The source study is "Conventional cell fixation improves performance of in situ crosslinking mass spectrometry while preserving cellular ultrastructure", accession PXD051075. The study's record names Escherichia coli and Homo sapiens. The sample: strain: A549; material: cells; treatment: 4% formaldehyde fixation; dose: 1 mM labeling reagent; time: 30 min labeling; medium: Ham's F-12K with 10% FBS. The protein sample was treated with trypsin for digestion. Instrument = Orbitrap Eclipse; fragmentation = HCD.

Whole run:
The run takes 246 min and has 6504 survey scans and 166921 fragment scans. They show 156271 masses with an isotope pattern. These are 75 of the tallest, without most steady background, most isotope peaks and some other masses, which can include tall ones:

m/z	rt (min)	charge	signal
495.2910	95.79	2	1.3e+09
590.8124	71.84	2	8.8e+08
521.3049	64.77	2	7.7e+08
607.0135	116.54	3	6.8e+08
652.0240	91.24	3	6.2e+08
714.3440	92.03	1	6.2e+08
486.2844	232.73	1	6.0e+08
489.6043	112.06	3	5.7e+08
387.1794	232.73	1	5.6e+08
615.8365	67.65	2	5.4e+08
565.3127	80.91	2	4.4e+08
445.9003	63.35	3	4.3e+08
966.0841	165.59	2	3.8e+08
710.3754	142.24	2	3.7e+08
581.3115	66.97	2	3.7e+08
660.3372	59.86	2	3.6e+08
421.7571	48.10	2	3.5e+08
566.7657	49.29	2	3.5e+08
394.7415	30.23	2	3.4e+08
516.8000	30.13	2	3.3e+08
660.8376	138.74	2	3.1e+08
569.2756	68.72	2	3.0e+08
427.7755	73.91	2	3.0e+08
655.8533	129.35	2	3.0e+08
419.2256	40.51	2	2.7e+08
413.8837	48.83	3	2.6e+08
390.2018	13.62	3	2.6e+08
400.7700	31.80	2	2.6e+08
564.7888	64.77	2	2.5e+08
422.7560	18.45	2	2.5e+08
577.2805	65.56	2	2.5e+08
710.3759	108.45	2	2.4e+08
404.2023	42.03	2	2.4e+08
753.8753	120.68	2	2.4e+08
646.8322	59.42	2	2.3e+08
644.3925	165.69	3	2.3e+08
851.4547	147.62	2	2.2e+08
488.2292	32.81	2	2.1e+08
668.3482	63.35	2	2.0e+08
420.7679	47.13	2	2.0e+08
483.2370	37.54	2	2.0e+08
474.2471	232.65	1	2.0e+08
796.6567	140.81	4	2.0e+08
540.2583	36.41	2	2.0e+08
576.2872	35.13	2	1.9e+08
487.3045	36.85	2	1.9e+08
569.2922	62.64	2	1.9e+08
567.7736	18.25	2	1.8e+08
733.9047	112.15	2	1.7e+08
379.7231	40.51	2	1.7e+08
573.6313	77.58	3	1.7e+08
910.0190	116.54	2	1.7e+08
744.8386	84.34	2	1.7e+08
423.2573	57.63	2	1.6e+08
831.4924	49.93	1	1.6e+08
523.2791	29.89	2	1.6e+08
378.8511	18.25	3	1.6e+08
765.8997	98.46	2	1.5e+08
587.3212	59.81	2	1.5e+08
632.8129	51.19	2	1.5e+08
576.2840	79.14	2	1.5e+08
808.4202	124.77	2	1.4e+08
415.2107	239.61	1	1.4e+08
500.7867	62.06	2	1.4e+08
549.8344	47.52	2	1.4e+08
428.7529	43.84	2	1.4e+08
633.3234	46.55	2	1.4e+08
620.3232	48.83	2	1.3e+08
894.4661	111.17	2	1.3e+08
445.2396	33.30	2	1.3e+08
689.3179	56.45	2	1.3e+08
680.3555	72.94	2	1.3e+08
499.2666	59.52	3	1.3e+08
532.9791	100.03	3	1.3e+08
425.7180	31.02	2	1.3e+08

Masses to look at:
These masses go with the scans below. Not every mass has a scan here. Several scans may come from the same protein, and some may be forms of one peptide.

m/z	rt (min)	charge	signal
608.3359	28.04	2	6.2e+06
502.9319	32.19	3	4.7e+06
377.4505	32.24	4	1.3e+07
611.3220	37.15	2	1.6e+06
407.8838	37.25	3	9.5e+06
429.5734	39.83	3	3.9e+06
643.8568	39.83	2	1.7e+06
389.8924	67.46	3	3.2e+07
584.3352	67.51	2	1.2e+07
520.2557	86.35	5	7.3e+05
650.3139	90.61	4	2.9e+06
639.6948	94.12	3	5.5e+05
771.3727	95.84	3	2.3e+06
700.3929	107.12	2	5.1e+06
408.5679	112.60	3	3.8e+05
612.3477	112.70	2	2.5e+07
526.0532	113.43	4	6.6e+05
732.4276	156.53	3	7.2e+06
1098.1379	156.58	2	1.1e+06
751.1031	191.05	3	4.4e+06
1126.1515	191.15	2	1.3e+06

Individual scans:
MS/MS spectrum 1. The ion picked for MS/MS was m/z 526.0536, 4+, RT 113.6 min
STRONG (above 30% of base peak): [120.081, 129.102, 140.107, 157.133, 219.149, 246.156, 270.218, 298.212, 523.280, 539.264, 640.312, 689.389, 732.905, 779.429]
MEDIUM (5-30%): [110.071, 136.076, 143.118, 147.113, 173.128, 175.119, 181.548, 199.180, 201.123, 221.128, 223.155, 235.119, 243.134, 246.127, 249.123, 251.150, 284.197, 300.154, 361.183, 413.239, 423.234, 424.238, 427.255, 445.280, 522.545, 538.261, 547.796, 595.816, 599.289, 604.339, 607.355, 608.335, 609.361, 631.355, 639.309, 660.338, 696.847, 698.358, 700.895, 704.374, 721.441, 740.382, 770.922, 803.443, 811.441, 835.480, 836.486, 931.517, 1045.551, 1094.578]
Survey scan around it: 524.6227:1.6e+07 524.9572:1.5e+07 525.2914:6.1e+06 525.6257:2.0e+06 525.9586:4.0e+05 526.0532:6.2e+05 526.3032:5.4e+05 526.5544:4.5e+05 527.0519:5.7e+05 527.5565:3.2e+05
Peptide call: K[Propionyl]IFVGTK[Propionyl]GIPHLVTHDAR, probability 90%
Peaks accounted for: 110.071 [immonium H], 120.081 [immonium F], 157.133 [a1], 175.119 [y1], 246.156 [y2], 270.218 [a2], 298.212 [b2], 361.183 [y3], 445.280 [b3], 523.280 [y9^2], 599.289 [y5], 608.335 [y11^2], 698.358 [y6], 770.922 [y14-17^2], 779.429 [y14^2], 811.441 [y7], 1045.551 [y9]

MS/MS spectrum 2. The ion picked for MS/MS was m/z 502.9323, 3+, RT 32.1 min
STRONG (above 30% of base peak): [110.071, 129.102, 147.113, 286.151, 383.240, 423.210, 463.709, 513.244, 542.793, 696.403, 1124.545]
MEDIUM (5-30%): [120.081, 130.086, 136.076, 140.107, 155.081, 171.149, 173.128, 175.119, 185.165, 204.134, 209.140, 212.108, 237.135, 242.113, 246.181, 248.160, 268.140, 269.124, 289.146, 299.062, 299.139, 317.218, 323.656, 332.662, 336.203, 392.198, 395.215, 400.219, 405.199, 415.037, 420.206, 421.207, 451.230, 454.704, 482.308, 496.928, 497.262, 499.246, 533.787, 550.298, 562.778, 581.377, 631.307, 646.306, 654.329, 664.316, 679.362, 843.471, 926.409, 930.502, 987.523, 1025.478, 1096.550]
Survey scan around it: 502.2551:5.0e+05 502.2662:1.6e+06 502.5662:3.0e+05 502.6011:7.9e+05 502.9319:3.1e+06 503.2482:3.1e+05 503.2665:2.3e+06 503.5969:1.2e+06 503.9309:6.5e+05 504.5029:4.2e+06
Peptide call: ERHPGSFDVVHVK, probability 99%
Peaks accounted for: 110.071 [immonium H], 120.081 [immonium F], 129.102 [y1-18], 130.086 [y1-17], 147.113 [y1], 155.081 [PG internal], 209.140 [VH-28 internal], 212.108 [b3^2], 237.135 [VH internal], 242.113 [PGS internal], 246.181 [y2], 268.140 [b2-18], 269.124 [b2-17], 286.151 [b2], 289.146 [b5^2], 323.656 [b6-18^2], 332.662 [b6^2], 336.203 [VVH internal], 383.240 [y3], 395.215 [a3], 405.199 [b3-18], 423.210 [b3], 451.230 [DVVH internal], 454.704 [b8-18^2], 463.709 [b8^2], 482.308 [y4], 496.928 [p-18^3], 497.262 [p-18^3+i], 513.244 [b9^2], 533.787 [y10-18^2], 542.793 [y10^2], 562.778 [b10^2], 581.377 [y5], 631.307 [b11^2], 646.306 [b6-18], 664.316 [b6], 696.403 [y6], 843.471 [y7], 926.409 [b8], 930.502 [y8], 987.523 [y9], 1025.478 [b9], 1096.550 [a10], 1124.545 [b10]

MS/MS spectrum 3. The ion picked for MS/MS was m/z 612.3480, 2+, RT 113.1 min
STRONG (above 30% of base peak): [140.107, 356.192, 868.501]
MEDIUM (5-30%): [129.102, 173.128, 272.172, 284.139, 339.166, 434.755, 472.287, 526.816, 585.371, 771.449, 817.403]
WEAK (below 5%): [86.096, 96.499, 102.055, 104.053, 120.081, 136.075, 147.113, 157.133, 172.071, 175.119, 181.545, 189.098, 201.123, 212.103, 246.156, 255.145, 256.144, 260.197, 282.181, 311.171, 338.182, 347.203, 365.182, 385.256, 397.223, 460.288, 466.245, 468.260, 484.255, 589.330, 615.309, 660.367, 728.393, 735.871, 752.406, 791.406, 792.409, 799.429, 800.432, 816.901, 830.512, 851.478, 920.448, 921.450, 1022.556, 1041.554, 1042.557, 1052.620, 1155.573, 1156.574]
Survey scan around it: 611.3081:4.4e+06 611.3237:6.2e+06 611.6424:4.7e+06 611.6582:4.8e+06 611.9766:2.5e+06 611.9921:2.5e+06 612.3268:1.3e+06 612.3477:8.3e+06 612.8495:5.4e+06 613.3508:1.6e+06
Peptide call: GNK[Propionyl]PWISLPR, probability 90%
Peaks accounted for: 86.096 [immonium L/I], 172.071 [b2], 173.128 [IS-28 internal], 175.119 [y1], 201.123 [IS internal], 255.145 [y2-17], 256.144 [PW-28 internal], 272.172 [y2], 282.181 [K[Propionyl]P internal], 284.139 [PW internal], 338.182 [b3-18], 339.166 [b3-17], 356.192 [b3], 385.256 [y3], 397.223 [PWI internal], 434.755 [y7^2], 468.260 [K[Propionyl]PW internal], 472.287 [y4], 484.255 [PWIS internal], 526.816 [y8^2], 585.371 [y5], 752.406 [b6], 771.449 [y6], 851.478 [y7-17], 868.501 [y7], 1052.620 [y8]

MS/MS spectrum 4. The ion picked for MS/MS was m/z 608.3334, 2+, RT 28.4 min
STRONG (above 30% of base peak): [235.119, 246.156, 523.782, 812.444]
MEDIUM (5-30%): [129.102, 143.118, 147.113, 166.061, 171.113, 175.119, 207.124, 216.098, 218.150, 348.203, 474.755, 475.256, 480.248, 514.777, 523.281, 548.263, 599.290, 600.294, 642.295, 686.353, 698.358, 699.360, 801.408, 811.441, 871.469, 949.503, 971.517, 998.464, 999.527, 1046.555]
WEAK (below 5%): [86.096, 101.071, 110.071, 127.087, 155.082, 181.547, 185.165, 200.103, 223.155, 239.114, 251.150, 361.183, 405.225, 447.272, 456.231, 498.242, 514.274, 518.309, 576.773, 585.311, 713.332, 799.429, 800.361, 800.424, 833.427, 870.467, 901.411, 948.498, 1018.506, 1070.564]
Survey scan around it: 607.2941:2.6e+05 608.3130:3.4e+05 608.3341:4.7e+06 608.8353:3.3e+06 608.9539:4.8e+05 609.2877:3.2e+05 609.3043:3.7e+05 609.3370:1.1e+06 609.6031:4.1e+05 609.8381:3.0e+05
Against scan 1, this peptide measures about 885.53 Da lighter. The peaks in common include scan 1's y1, y2, y3, y5, y6, y7 and y9^2.
Peptide call: GIPHLVTHDAR, probability 99%
Peaks accounted for: 86.096 [immonium L/I], 110.071 [immonium H], 143.118 [a2], 171.113 [b2], 175.119 [y1], 246.156 [y2], 348.203 [IPH internal], 361.183 [y3], 405.225 [b4], 447.272 [PHLV internal], 474.755 [y8^2], 498.242 [y4], 514.274 [y9-18^2], 518.309 [b5], 523.281 [y9^2], 599.290 [y5], 698.358 [y6], 811.441 [y7], 948.498 [y8]
Likely co-fragmented peptide: GLSQEGTGPPTSAGEGHSR, 3+, precursor 608.95. Ions: 456.231 [y4], 642.295 [y6], 713.332 [y7], 800.361 [y8], 901.411 [y9], 998.464 [y10]

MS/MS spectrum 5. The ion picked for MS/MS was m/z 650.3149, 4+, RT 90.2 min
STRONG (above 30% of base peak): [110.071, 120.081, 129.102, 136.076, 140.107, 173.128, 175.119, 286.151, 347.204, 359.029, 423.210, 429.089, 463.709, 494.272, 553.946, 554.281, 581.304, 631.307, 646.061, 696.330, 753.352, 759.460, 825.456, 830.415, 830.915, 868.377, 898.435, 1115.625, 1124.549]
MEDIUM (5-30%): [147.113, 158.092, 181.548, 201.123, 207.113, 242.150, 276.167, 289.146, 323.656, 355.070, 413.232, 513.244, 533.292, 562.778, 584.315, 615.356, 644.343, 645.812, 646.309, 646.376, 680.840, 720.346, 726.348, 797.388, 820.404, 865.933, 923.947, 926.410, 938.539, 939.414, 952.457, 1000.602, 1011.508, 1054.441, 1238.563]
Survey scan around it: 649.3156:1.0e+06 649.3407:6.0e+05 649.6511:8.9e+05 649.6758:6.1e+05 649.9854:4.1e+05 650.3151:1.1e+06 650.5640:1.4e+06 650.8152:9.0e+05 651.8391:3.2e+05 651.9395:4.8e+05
Compared with scan 2, this peptide measures about 1091.46 Da heavier. The peaks in common include scan 2's b3, b5^2, b8, b8^2, b9^2, b10, b10^2 and b11^2.
Peptide call: ERHPGSFDVVHVK[Carboxymethyl]DANGNSFATR, probability 65%
Peaks accounted for: 110.071 [immonium H], 120.081 [immonium F], 158.092 [y1-17], 175.119 [y1], 276.167 [y2], 286.151 [b2], 289.146 [b5^2], 323.656 [b6-18^2], 347.204 [y3], 423.210 [b3], 463.709 [b8^2], 494.272 [y4], 513.244 [b9^2], 562.778 [b10^2], 581.304 [y5], 631.307 [b11^2], 645.812 [p-18^4], 646.061 [p-17^4], 646.309 [b6-18], 680.840 [b12^2], 923.947 [b16^2], 926.410 [b8], 952.457 [b17^2], 1124.549 [b10]

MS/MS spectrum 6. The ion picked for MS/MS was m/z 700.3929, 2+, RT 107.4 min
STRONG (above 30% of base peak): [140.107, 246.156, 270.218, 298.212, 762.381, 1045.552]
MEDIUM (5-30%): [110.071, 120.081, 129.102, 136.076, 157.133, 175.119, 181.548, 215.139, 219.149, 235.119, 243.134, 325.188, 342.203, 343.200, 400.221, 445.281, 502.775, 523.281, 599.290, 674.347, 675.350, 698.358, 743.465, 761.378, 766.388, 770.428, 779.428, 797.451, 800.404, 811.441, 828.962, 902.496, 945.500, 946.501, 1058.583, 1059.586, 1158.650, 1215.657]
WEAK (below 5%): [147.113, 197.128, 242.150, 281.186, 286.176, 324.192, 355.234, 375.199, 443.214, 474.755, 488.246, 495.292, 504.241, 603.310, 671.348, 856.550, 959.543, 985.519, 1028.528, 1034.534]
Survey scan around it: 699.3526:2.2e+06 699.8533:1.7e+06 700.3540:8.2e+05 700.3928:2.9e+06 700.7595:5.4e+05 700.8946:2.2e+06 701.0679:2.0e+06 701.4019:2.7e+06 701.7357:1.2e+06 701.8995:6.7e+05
Relative to scan 1, this peptide measures about 701.41 Da lighter. Recurring here: scan 1's y1, y2, y5, y6, y7, y9 and y9^2.
Peptide call: K[Propionyl]GIPHLVTHDAR, probability 90%
Peaks accounted for: 110.071 [immonium H], 157.133 [a1], 175.119 [y1], 242.150 [b2], 246.156 [y2], 355.234 [b3], 474.755 [y8^2], 523.281 [y9^2], 599.290 [y5], 698.358 [y6], 811.441 [y7], 1028.528 [y9-17], 1045.552 [y9], 1215.657 [y11]

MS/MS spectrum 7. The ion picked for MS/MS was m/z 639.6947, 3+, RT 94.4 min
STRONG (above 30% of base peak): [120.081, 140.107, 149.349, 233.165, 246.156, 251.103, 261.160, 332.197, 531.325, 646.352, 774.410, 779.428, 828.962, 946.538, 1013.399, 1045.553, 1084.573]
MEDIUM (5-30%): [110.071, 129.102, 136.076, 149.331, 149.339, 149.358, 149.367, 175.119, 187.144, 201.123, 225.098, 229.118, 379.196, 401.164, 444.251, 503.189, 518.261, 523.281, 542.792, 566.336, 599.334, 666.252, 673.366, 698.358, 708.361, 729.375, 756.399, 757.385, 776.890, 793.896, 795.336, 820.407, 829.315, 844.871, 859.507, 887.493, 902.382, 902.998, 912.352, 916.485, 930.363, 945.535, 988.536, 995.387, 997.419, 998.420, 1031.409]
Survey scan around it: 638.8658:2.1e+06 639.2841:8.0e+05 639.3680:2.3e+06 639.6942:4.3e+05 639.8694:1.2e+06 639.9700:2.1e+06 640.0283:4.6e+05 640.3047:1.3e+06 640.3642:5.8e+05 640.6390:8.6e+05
Peptide call: IFVGTK[Propionyl]GIPHLVTHDAR, probability 30%
Peaks accounted for: 110.071 [immonium H], 120.081 [immonium F], 175.119 [y1], 233.165 [a2], 246.156 [y2], 261.160 [b2], 523.281 [y9^2], 698.358 [y6], 779.428 [y14^2], 828.962 [y15^2], 1045.553 [y9]

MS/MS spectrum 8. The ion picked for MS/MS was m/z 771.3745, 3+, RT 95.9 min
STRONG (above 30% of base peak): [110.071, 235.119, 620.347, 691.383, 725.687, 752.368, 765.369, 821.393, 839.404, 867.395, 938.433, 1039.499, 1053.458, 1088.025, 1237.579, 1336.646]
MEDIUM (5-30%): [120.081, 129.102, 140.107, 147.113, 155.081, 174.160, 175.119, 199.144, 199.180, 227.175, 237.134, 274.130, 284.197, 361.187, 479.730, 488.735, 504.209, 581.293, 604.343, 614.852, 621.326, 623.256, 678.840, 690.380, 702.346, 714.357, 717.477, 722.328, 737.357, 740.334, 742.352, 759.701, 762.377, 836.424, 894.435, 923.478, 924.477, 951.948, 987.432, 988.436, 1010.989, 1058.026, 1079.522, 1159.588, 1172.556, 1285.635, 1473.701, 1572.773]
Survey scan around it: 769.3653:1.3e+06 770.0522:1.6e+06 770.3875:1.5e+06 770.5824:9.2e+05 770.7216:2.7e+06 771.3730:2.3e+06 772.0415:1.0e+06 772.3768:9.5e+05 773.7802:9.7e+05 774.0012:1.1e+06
Peptide call: HPGSFDVVHVK[Carbamidomethyl]DANGNSFATR, probability 60%; else HPGSFDVVHVKD[Carbamidomethyl]ANGNSFATR, probability 10%
The site of the modification is ambiguous.
Peaks accounted for, assuming the first: 110.071 [immonium H], 120.081 [immonium F], 155.081 [PG internal], 175.119 [y1], 199.144 [VV internal], 235.119 [b2], 237.134 [VH internal], 274.130 [b3-18], 479.730 [b9-18^2], 488.735 [b9^2], 504.209 [PGSFD internal], 581.293 [y5], 623.256 [b6-18], 722.328 [b7-18], 725.687 [y20^3], 737.357 [y13^2], 740.334 [b7], 752.368 [y7], 765.369 [p-18^3], 821.393 [b8-18], 836.424 [y15^2], 839.404 [b8], 1010.989 [y18^2], 1039.499 [y19^2], 1079.522 [y20-17^2], 1088.025 [y20^2], 1237.579 [y11], 1336.646 [y12], 1473.701 [y13], 1572.773 [y14]

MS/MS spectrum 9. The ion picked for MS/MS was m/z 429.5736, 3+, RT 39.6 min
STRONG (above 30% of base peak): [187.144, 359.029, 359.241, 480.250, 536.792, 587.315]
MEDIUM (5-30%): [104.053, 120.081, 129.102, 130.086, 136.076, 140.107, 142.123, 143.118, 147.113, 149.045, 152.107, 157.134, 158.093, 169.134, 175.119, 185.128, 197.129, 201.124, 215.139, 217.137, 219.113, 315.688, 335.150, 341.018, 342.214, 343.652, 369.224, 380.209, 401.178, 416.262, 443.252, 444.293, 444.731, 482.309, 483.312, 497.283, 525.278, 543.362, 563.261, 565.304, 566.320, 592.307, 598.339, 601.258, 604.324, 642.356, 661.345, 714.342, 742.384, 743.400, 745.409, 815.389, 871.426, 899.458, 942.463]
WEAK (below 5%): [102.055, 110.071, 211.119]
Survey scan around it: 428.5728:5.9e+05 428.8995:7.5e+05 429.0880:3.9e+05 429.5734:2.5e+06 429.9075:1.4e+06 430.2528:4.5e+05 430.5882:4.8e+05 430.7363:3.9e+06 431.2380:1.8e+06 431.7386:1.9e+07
Peptide call: LTIAEERDK[Propionyl]R, probability 90%
Peaks accounted for: 102.055 [immonium E], 157.134 [IA-28 internal], 158.093 [y1-17], 175.119 [y1], 185.128 [IA internal], 187.144 [a2], 197.129 [b2-18], 215.139 [b2], 315.688 [y4^2], 342.214 [y2-17], 359.241 [y2], 380.209 [y5^2], 401.178 [ERD internal], 444.731 [y6^2], 480.250 [y7^2], 536.792 [y8^2], 587.315 [y9^2], 742.384 [y5-17], 871.426 [y6-17], 942.463 [y7-17]

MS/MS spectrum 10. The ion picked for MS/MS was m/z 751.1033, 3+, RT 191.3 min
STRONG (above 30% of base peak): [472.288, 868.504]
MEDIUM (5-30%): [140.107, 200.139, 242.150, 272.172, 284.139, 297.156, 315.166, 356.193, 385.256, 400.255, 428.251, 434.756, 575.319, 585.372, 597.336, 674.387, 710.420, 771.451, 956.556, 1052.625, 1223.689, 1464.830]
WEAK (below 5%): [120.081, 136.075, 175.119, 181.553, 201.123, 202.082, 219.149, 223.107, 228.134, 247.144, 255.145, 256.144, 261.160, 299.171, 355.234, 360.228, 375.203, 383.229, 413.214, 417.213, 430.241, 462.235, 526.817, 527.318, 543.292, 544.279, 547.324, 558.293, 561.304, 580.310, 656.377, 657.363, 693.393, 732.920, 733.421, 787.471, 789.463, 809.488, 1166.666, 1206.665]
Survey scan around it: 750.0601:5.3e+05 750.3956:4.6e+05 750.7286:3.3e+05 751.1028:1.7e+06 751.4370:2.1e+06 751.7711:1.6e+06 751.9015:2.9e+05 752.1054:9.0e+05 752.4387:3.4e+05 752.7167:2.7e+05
Compared with scan 3, the neutral mass is about 1027.61 Da heavier. Recurring here: that scan's y3, y4, y5, y6, y7, y7^2, y8 and y8^2.
Peptide call: LSNIFVIGK[Propionyl]GNK[Propionyl]PWISLPR, probability 90%
Peaks accounted for: 120.081 [immonium F], 175.119 [y1], 201.123 [b2], 202.082 [SN internal], 219.149 [FV-28 internal], 228.134 [y4-17^2], 242.150 [GK[Propionyl] internal], 247.144 [FV internal], 255.145 [y2-17], 256.144 [PW-28 internal], 261.160 [IF internal], 272.172 [y2], 284.139 [PW internal], 297.156 [b3-18], 299.171 [NK[Propionyl] internal], 315.166 [b3], 355.234 [IGK[Propionyl] internal], 356.193 [K[Propionyl]GN internal], 360.228 [IFV internal], 375.203 [NIF internal], 385.256 [y3], 400.255 [a4], 413.214 [GK[Propionyl]GN internal], 428.251 [b4], 434.756 [y7^2], 462.235 [SNIF internal], 472.288 [y4], 526.817 [y8^2], 527.318 [y8^2+i], 547.324 [a5], 558.293 [b5-17], 575.319 [b5], 585.372 [y5], 597.336 [PWISL internal], 656.377 [b6-18], 657.363 [b6-17], 674.387 [b6], 732.920 [y12^2], 733.421 [y12^2+i], 771.451 [y6], 787.471 [b7], 789.463 [y13^2], 868.504 [y7], 1052.625 [y8], 1166.666 [y9], 1206.665 [y10-17], 1223.689 [y10], 1464.830 [y12]

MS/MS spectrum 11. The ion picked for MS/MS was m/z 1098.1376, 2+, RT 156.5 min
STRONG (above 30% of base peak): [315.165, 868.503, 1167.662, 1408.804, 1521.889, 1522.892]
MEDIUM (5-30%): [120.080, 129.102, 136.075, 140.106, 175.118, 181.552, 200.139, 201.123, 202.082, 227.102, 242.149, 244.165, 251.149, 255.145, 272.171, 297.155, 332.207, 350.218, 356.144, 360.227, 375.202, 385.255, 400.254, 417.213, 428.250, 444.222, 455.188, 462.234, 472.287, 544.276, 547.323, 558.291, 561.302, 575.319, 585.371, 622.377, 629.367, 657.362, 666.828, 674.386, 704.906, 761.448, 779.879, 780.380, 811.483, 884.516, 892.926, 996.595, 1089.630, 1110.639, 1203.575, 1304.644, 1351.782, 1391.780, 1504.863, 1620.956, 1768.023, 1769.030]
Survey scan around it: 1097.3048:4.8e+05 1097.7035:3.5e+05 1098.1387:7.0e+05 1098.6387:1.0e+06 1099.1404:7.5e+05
Relative to scan 10, the neutral mass is about 56.03 Da lighter. Shared peaks include scan 10's b5, b6, y1, y2, y3, y4, y5 and y7. Moved by the same mass, divided by the ion's charge: scan 10's y8 to 996.595, y9 to 1110.639, y10 to 1167.662, y12 to 1408.804, y12^2 to 704.906.
Peptide call: LSNIFVIGK[Propionyl]GNKPWISLPR, probability 90%
Peaks accounted for: 120.080 [immonium F], 175.118 [y1], 201.123 [b2], 202.082 [SN internal], 242.149 [GK[Propionyl] internal], 255.145 [y2-17], 272.171 [y2], 297.155 [b3-18], 315.165 [b3], 360.227 [IFV internal], 375.202 [NIF internal], 385.255 [y3], 400.254 [a4], 428.250 [b4], 462.234 [SNIF internal], 472.287 [y4], 547.323 [a5], 558.291 [b5-17], 575.319 [b5], 585.371 [y5], 657.362 [b6-17], 674.386 [b6], 704.906 [y12^2], 761.448 [y13^2], 868.503 [y7], 884.516 [y15^2], 996.595 [y8], 1089.630 [p-17^2], 1110.639 [y9], 1167.662 [y10], 1351.782 [y11], 1391.780 [y12-17], 1408.804 [y12], 1504.863 [y13-17], 1521.889 [y13], 1522.892 [y13+i], 1620.956 [y14], 1768.023 [y15], 1769.030 [y15+i]

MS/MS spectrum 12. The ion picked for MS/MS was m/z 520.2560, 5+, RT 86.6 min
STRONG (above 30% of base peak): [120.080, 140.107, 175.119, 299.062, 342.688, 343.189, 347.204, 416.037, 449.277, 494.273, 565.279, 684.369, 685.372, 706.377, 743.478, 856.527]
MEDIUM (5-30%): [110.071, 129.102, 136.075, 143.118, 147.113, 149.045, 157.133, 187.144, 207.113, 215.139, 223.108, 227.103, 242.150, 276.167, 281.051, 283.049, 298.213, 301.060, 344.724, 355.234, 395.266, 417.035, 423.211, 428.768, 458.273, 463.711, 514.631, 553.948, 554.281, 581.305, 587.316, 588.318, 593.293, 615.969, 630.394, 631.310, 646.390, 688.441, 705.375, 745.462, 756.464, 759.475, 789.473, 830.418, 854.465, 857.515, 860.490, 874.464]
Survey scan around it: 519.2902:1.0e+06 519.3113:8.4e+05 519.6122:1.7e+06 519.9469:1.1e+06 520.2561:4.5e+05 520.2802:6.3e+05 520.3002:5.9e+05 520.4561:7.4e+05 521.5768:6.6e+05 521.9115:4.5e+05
Peptide call: ERHPGSFDVVHVK[Carbamidomethyl]DANGNSFATR, probability 30%; else ERHPGSFDVVHVKD[Carbamidomethyl]ANGNSFATR, probability 5%
The site of the modification is ambiguous.
Peaks accounted for, assuming the first: 110.071 [immonium H], 120.080 [immonium F], 175.119 [y1], 276.167 [y2], 347.204 [y3], 423.211 [b3], 463.711 [b8^2], 494.273 [y4], 554.281 [b14^3], 581.305 [y5], 615.969 [b16^3], 631.310 [b11^2]

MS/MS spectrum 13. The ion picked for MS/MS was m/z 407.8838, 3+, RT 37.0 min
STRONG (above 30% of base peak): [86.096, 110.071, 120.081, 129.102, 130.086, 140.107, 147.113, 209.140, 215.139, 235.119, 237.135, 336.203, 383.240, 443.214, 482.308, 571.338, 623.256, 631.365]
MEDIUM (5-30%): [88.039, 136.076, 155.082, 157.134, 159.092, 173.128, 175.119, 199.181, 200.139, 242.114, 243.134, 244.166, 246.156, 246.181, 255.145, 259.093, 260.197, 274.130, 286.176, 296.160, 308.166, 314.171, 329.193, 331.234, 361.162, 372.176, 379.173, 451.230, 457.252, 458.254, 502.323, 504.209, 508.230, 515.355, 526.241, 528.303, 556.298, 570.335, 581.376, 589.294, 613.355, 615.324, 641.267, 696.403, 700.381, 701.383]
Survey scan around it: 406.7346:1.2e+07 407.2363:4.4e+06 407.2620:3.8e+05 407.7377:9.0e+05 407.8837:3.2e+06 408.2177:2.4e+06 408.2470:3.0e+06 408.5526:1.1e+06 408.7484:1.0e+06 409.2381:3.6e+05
Against scan 2, this peptide measures about 285.15 Da lighter. Recurring here: scan 2's y1, y2, y3, y4, y5 and y6. Moved by the same mass: that scan's b6 to 379.173 (b4 here), b8 to 641.267 (b6 here).
Peptide call: HPGSFDVVHVK, probability 99%
Peaks accounted for: 88.039 [immonium D], 110.071 [immonium H], 120.081 [immonium F], 129.102 [y1-18], 130.086 [y1-17], 147.113 [y1], 235.119 [b2], 242.114 [PGS internal], 246.181 [y2], 274.130 [b3-18], 314.171 [DVV internal], 336.203 [VVH internal], 361.162 [b4-18], 379.173 [b4], 383.240 [y3], 451.230 [DVVH internal], 482.308 [y4], 504.209 [PGSFD internal], 508.230 [b5-18], 526.241 [b5], 581.376 [y5], 623.256 [b6-18], 641.267 [b6], 696.403 [y6]

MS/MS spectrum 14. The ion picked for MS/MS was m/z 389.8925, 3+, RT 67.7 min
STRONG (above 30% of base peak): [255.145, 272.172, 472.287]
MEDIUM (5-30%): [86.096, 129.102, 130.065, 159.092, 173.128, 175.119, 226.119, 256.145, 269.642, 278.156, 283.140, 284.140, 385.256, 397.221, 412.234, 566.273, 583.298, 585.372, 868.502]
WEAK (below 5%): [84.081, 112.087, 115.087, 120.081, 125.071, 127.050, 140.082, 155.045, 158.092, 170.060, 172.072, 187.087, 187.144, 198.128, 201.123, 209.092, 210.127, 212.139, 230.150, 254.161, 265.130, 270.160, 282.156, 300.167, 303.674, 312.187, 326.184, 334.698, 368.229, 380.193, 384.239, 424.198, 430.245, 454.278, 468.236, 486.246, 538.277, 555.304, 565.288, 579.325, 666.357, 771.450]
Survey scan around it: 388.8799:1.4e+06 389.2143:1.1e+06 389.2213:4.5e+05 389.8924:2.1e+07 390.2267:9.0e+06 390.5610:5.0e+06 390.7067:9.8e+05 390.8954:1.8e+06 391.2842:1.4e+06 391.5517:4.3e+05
Against scan 3, the neutral mass is about 56.03 Da lighter. Recurring here: that scan's b2, y1, y2, y3, y4, y5, y6 and y7. Shifted by that mass: scan 3's b3 to 300.167.
Peptide call: GNKPWISLPR, probability 99%
Peaks accounted for: 84.081 [immonium K-17], 86.096 [immonium L/I], 112.087 [immonium R-17], 155.045 [b2-17], 158.092 [y1-17], 159.092 [immonium W], 172.072 [b2], 173.128 [IS-28 internal], 175.119 [y1], 201.123 [IS internal], 254.161 [y2-18], 255.145 [y2-17], 256.145 [PW-28 internal], 272.172 [y2], 282.156 [b3-18], 283.140 [b3-17], 284.140 [PW internal], 300.167 [b3], 368.229 [y3-17], 380.193 [b4-17], 385.256 [y3], 397.221 [b4], 412.234 [KPW internal], 454.278 [y4-18], 472.287 [y4], 555.304 [a5], 565.288 [b5-18], 566.273 [b5-17], 583.298 [b5], 585.372 [y5], 771.450 [y6], 868.502 [y7]

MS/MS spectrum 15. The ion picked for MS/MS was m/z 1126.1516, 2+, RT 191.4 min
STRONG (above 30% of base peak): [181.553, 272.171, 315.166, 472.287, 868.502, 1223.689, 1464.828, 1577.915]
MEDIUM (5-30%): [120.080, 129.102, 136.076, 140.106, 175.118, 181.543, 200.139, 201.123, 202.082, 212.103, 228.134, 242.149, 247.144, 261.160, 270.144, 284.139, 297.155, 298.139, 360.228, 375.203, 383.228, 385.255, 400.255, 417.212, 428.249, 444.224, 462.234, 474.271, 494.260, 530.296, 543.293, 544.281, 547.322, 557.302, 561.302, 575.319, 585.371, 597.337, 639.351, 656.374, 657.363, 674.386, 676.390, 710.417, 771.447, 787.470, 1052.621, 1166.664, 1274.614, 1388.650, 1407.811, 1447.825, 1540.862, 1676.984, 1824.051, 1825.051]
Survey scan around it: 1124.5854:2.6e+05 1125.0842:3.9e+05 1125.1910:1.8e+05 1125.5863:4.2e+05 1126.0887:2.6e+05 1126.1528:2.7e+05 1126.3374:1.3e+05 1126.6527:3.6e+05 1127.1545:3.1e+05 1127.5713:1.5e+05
The same neutral mass as scan 10, in a different charge state and at about the same time. Shared peaks include that scan's y4, y5, y6, y7, y8, y9, y10 and y12.
Peptide call: LSNIFVIGK[Propionyl]GNK[Propionyl]PWISLPR, probability 90%
Peaks accounted for: 120.080 [immonium F], 175.118 [y1], 200.139 [NI-28 internal], 201.123 [b2], 202.082 [SN internal], 228.134 [NI internal], 242.149 [GK[Propionyl] internal], 247.144 [FV internal], 261.160 [IF internal], 272.171 [y2], 284.139 [PW internal], 297.155 [b3-18], 298.139 [b3-17], 315.166 [b3], 360.228 [IFV internal], 375.203 [NIF internal], 385.255 [y3], 400.255 [a4], 428.249 [b4], 462.234 [SNIF internal], 472.287 [y4], 474.271 [NIFV internal], 547.322 [a5], 557.302 [b5-18], 575.319 [b5], 585.371 [y5], 597.337 [PWISL internal], 656.374 [b6-18], 657.363 [b6-17], 674.386 [b6], 771.447 [y6], 787.470 [b7], 868.502 [y7], 1052.621 [y8], 1166.664 [y9], 1223.689 [y10], 1407.811 [y11], 1464.828 [y12], 1577.915 [y13], 1676.984 [y14], 1824.051 [y15], 1825.051 [y15+i]

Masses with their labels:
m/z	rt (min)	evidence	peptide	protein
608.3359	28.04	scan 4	GIPHLVTHDAR	RPS4X (or a close relative)
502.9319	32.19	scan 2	ERHPGSFDVVHVK	RPS4X (or a close relative)
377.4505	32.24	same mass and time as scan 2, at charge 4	ERHPGSFDVVHVK	RPS4X (or a close relative)
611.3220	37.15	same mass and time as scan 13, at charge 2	HPGSFDVVHVK	RPS4X (or a close relative)
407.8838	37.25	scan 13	HPGSFDVVHVK	RPS4X (or a close relative)
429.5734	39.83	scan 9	LTIAEERDK[Propionyl]R	RPS4X (or a close relative)
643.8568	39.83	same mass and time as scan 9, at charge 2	LTIAEERDK[Propionyl]R	RPS4X (or a close relative)
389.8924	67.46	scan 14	GNKPWISLPR	RPS4X (or a close relative)
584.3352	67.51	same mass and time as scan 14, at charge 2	GNKPWISLPR	RPS4X (or a close relative)
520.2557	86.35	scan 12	ERHPGSFDVVHVK[Carbamidomethyl]DANGNSFATR (only a guess)	RPS4X (or a close relative), if the peptide is right
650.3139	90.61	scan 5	ERHPGSFDVVHVK[Carboxymethyl]DANGNSFATR (uncertain)	RPS4X (or a close relative), if the peptide is right
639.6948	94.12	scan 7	IFVGTK[Propionyl]GIPHLVTHDAR (only a guess)	RPS4X, if the peptide is right
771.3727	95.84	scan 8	HPGSFDVVHVK[Carbamidomethyl]DANGNSFATR (uncertain)	RPS4X (or a close relative), if the peptide is right
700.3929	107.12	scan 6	K[Propionyl]GIPHLVTHDAR	RPS4X (or a close relative)
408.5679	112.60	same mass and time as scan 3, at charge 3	GNK[Propionyl]PWISLPR	RPS4X (or a close relative)
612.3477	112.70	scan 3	GNK[Propionyl]PWISLPR	RPS4X (or a close relative)
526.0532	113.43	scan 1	K[Propionyl]IFVGTK[Propionyl]GIPHLVTHDAR	RPS4X
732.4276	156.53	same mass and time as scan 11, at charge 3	LSNIFVIGK[Propionyl]GNKPWISLPR	RPS4X
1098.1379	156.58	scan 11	LSNIFVIGK[Propionyl]GNKPWISLPR	RPS4X
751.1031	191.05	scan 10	LSNIFVIGK[Propionyl]GNK[Propionyl]PWISLPR	RPS4X
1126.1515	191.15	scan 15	LSNIFVIGK[Propionyl]GNK[Propionyl]PWISLPR	RPS4X

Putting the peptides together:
- Scans 1, 2, 3, 4, 6, 9, 10, 11, 13, 14 and 15: 8 peptides of Small ribosomal subunit protein eS4, X isoform (RPS4X, P62701). These scans cover residues 128-145, 199-211, 222-240 and 246-255 of its 263 residues. 6 of the peptides could also come from a close relative. Scans 5, 7, 8 and 12 may belong here too.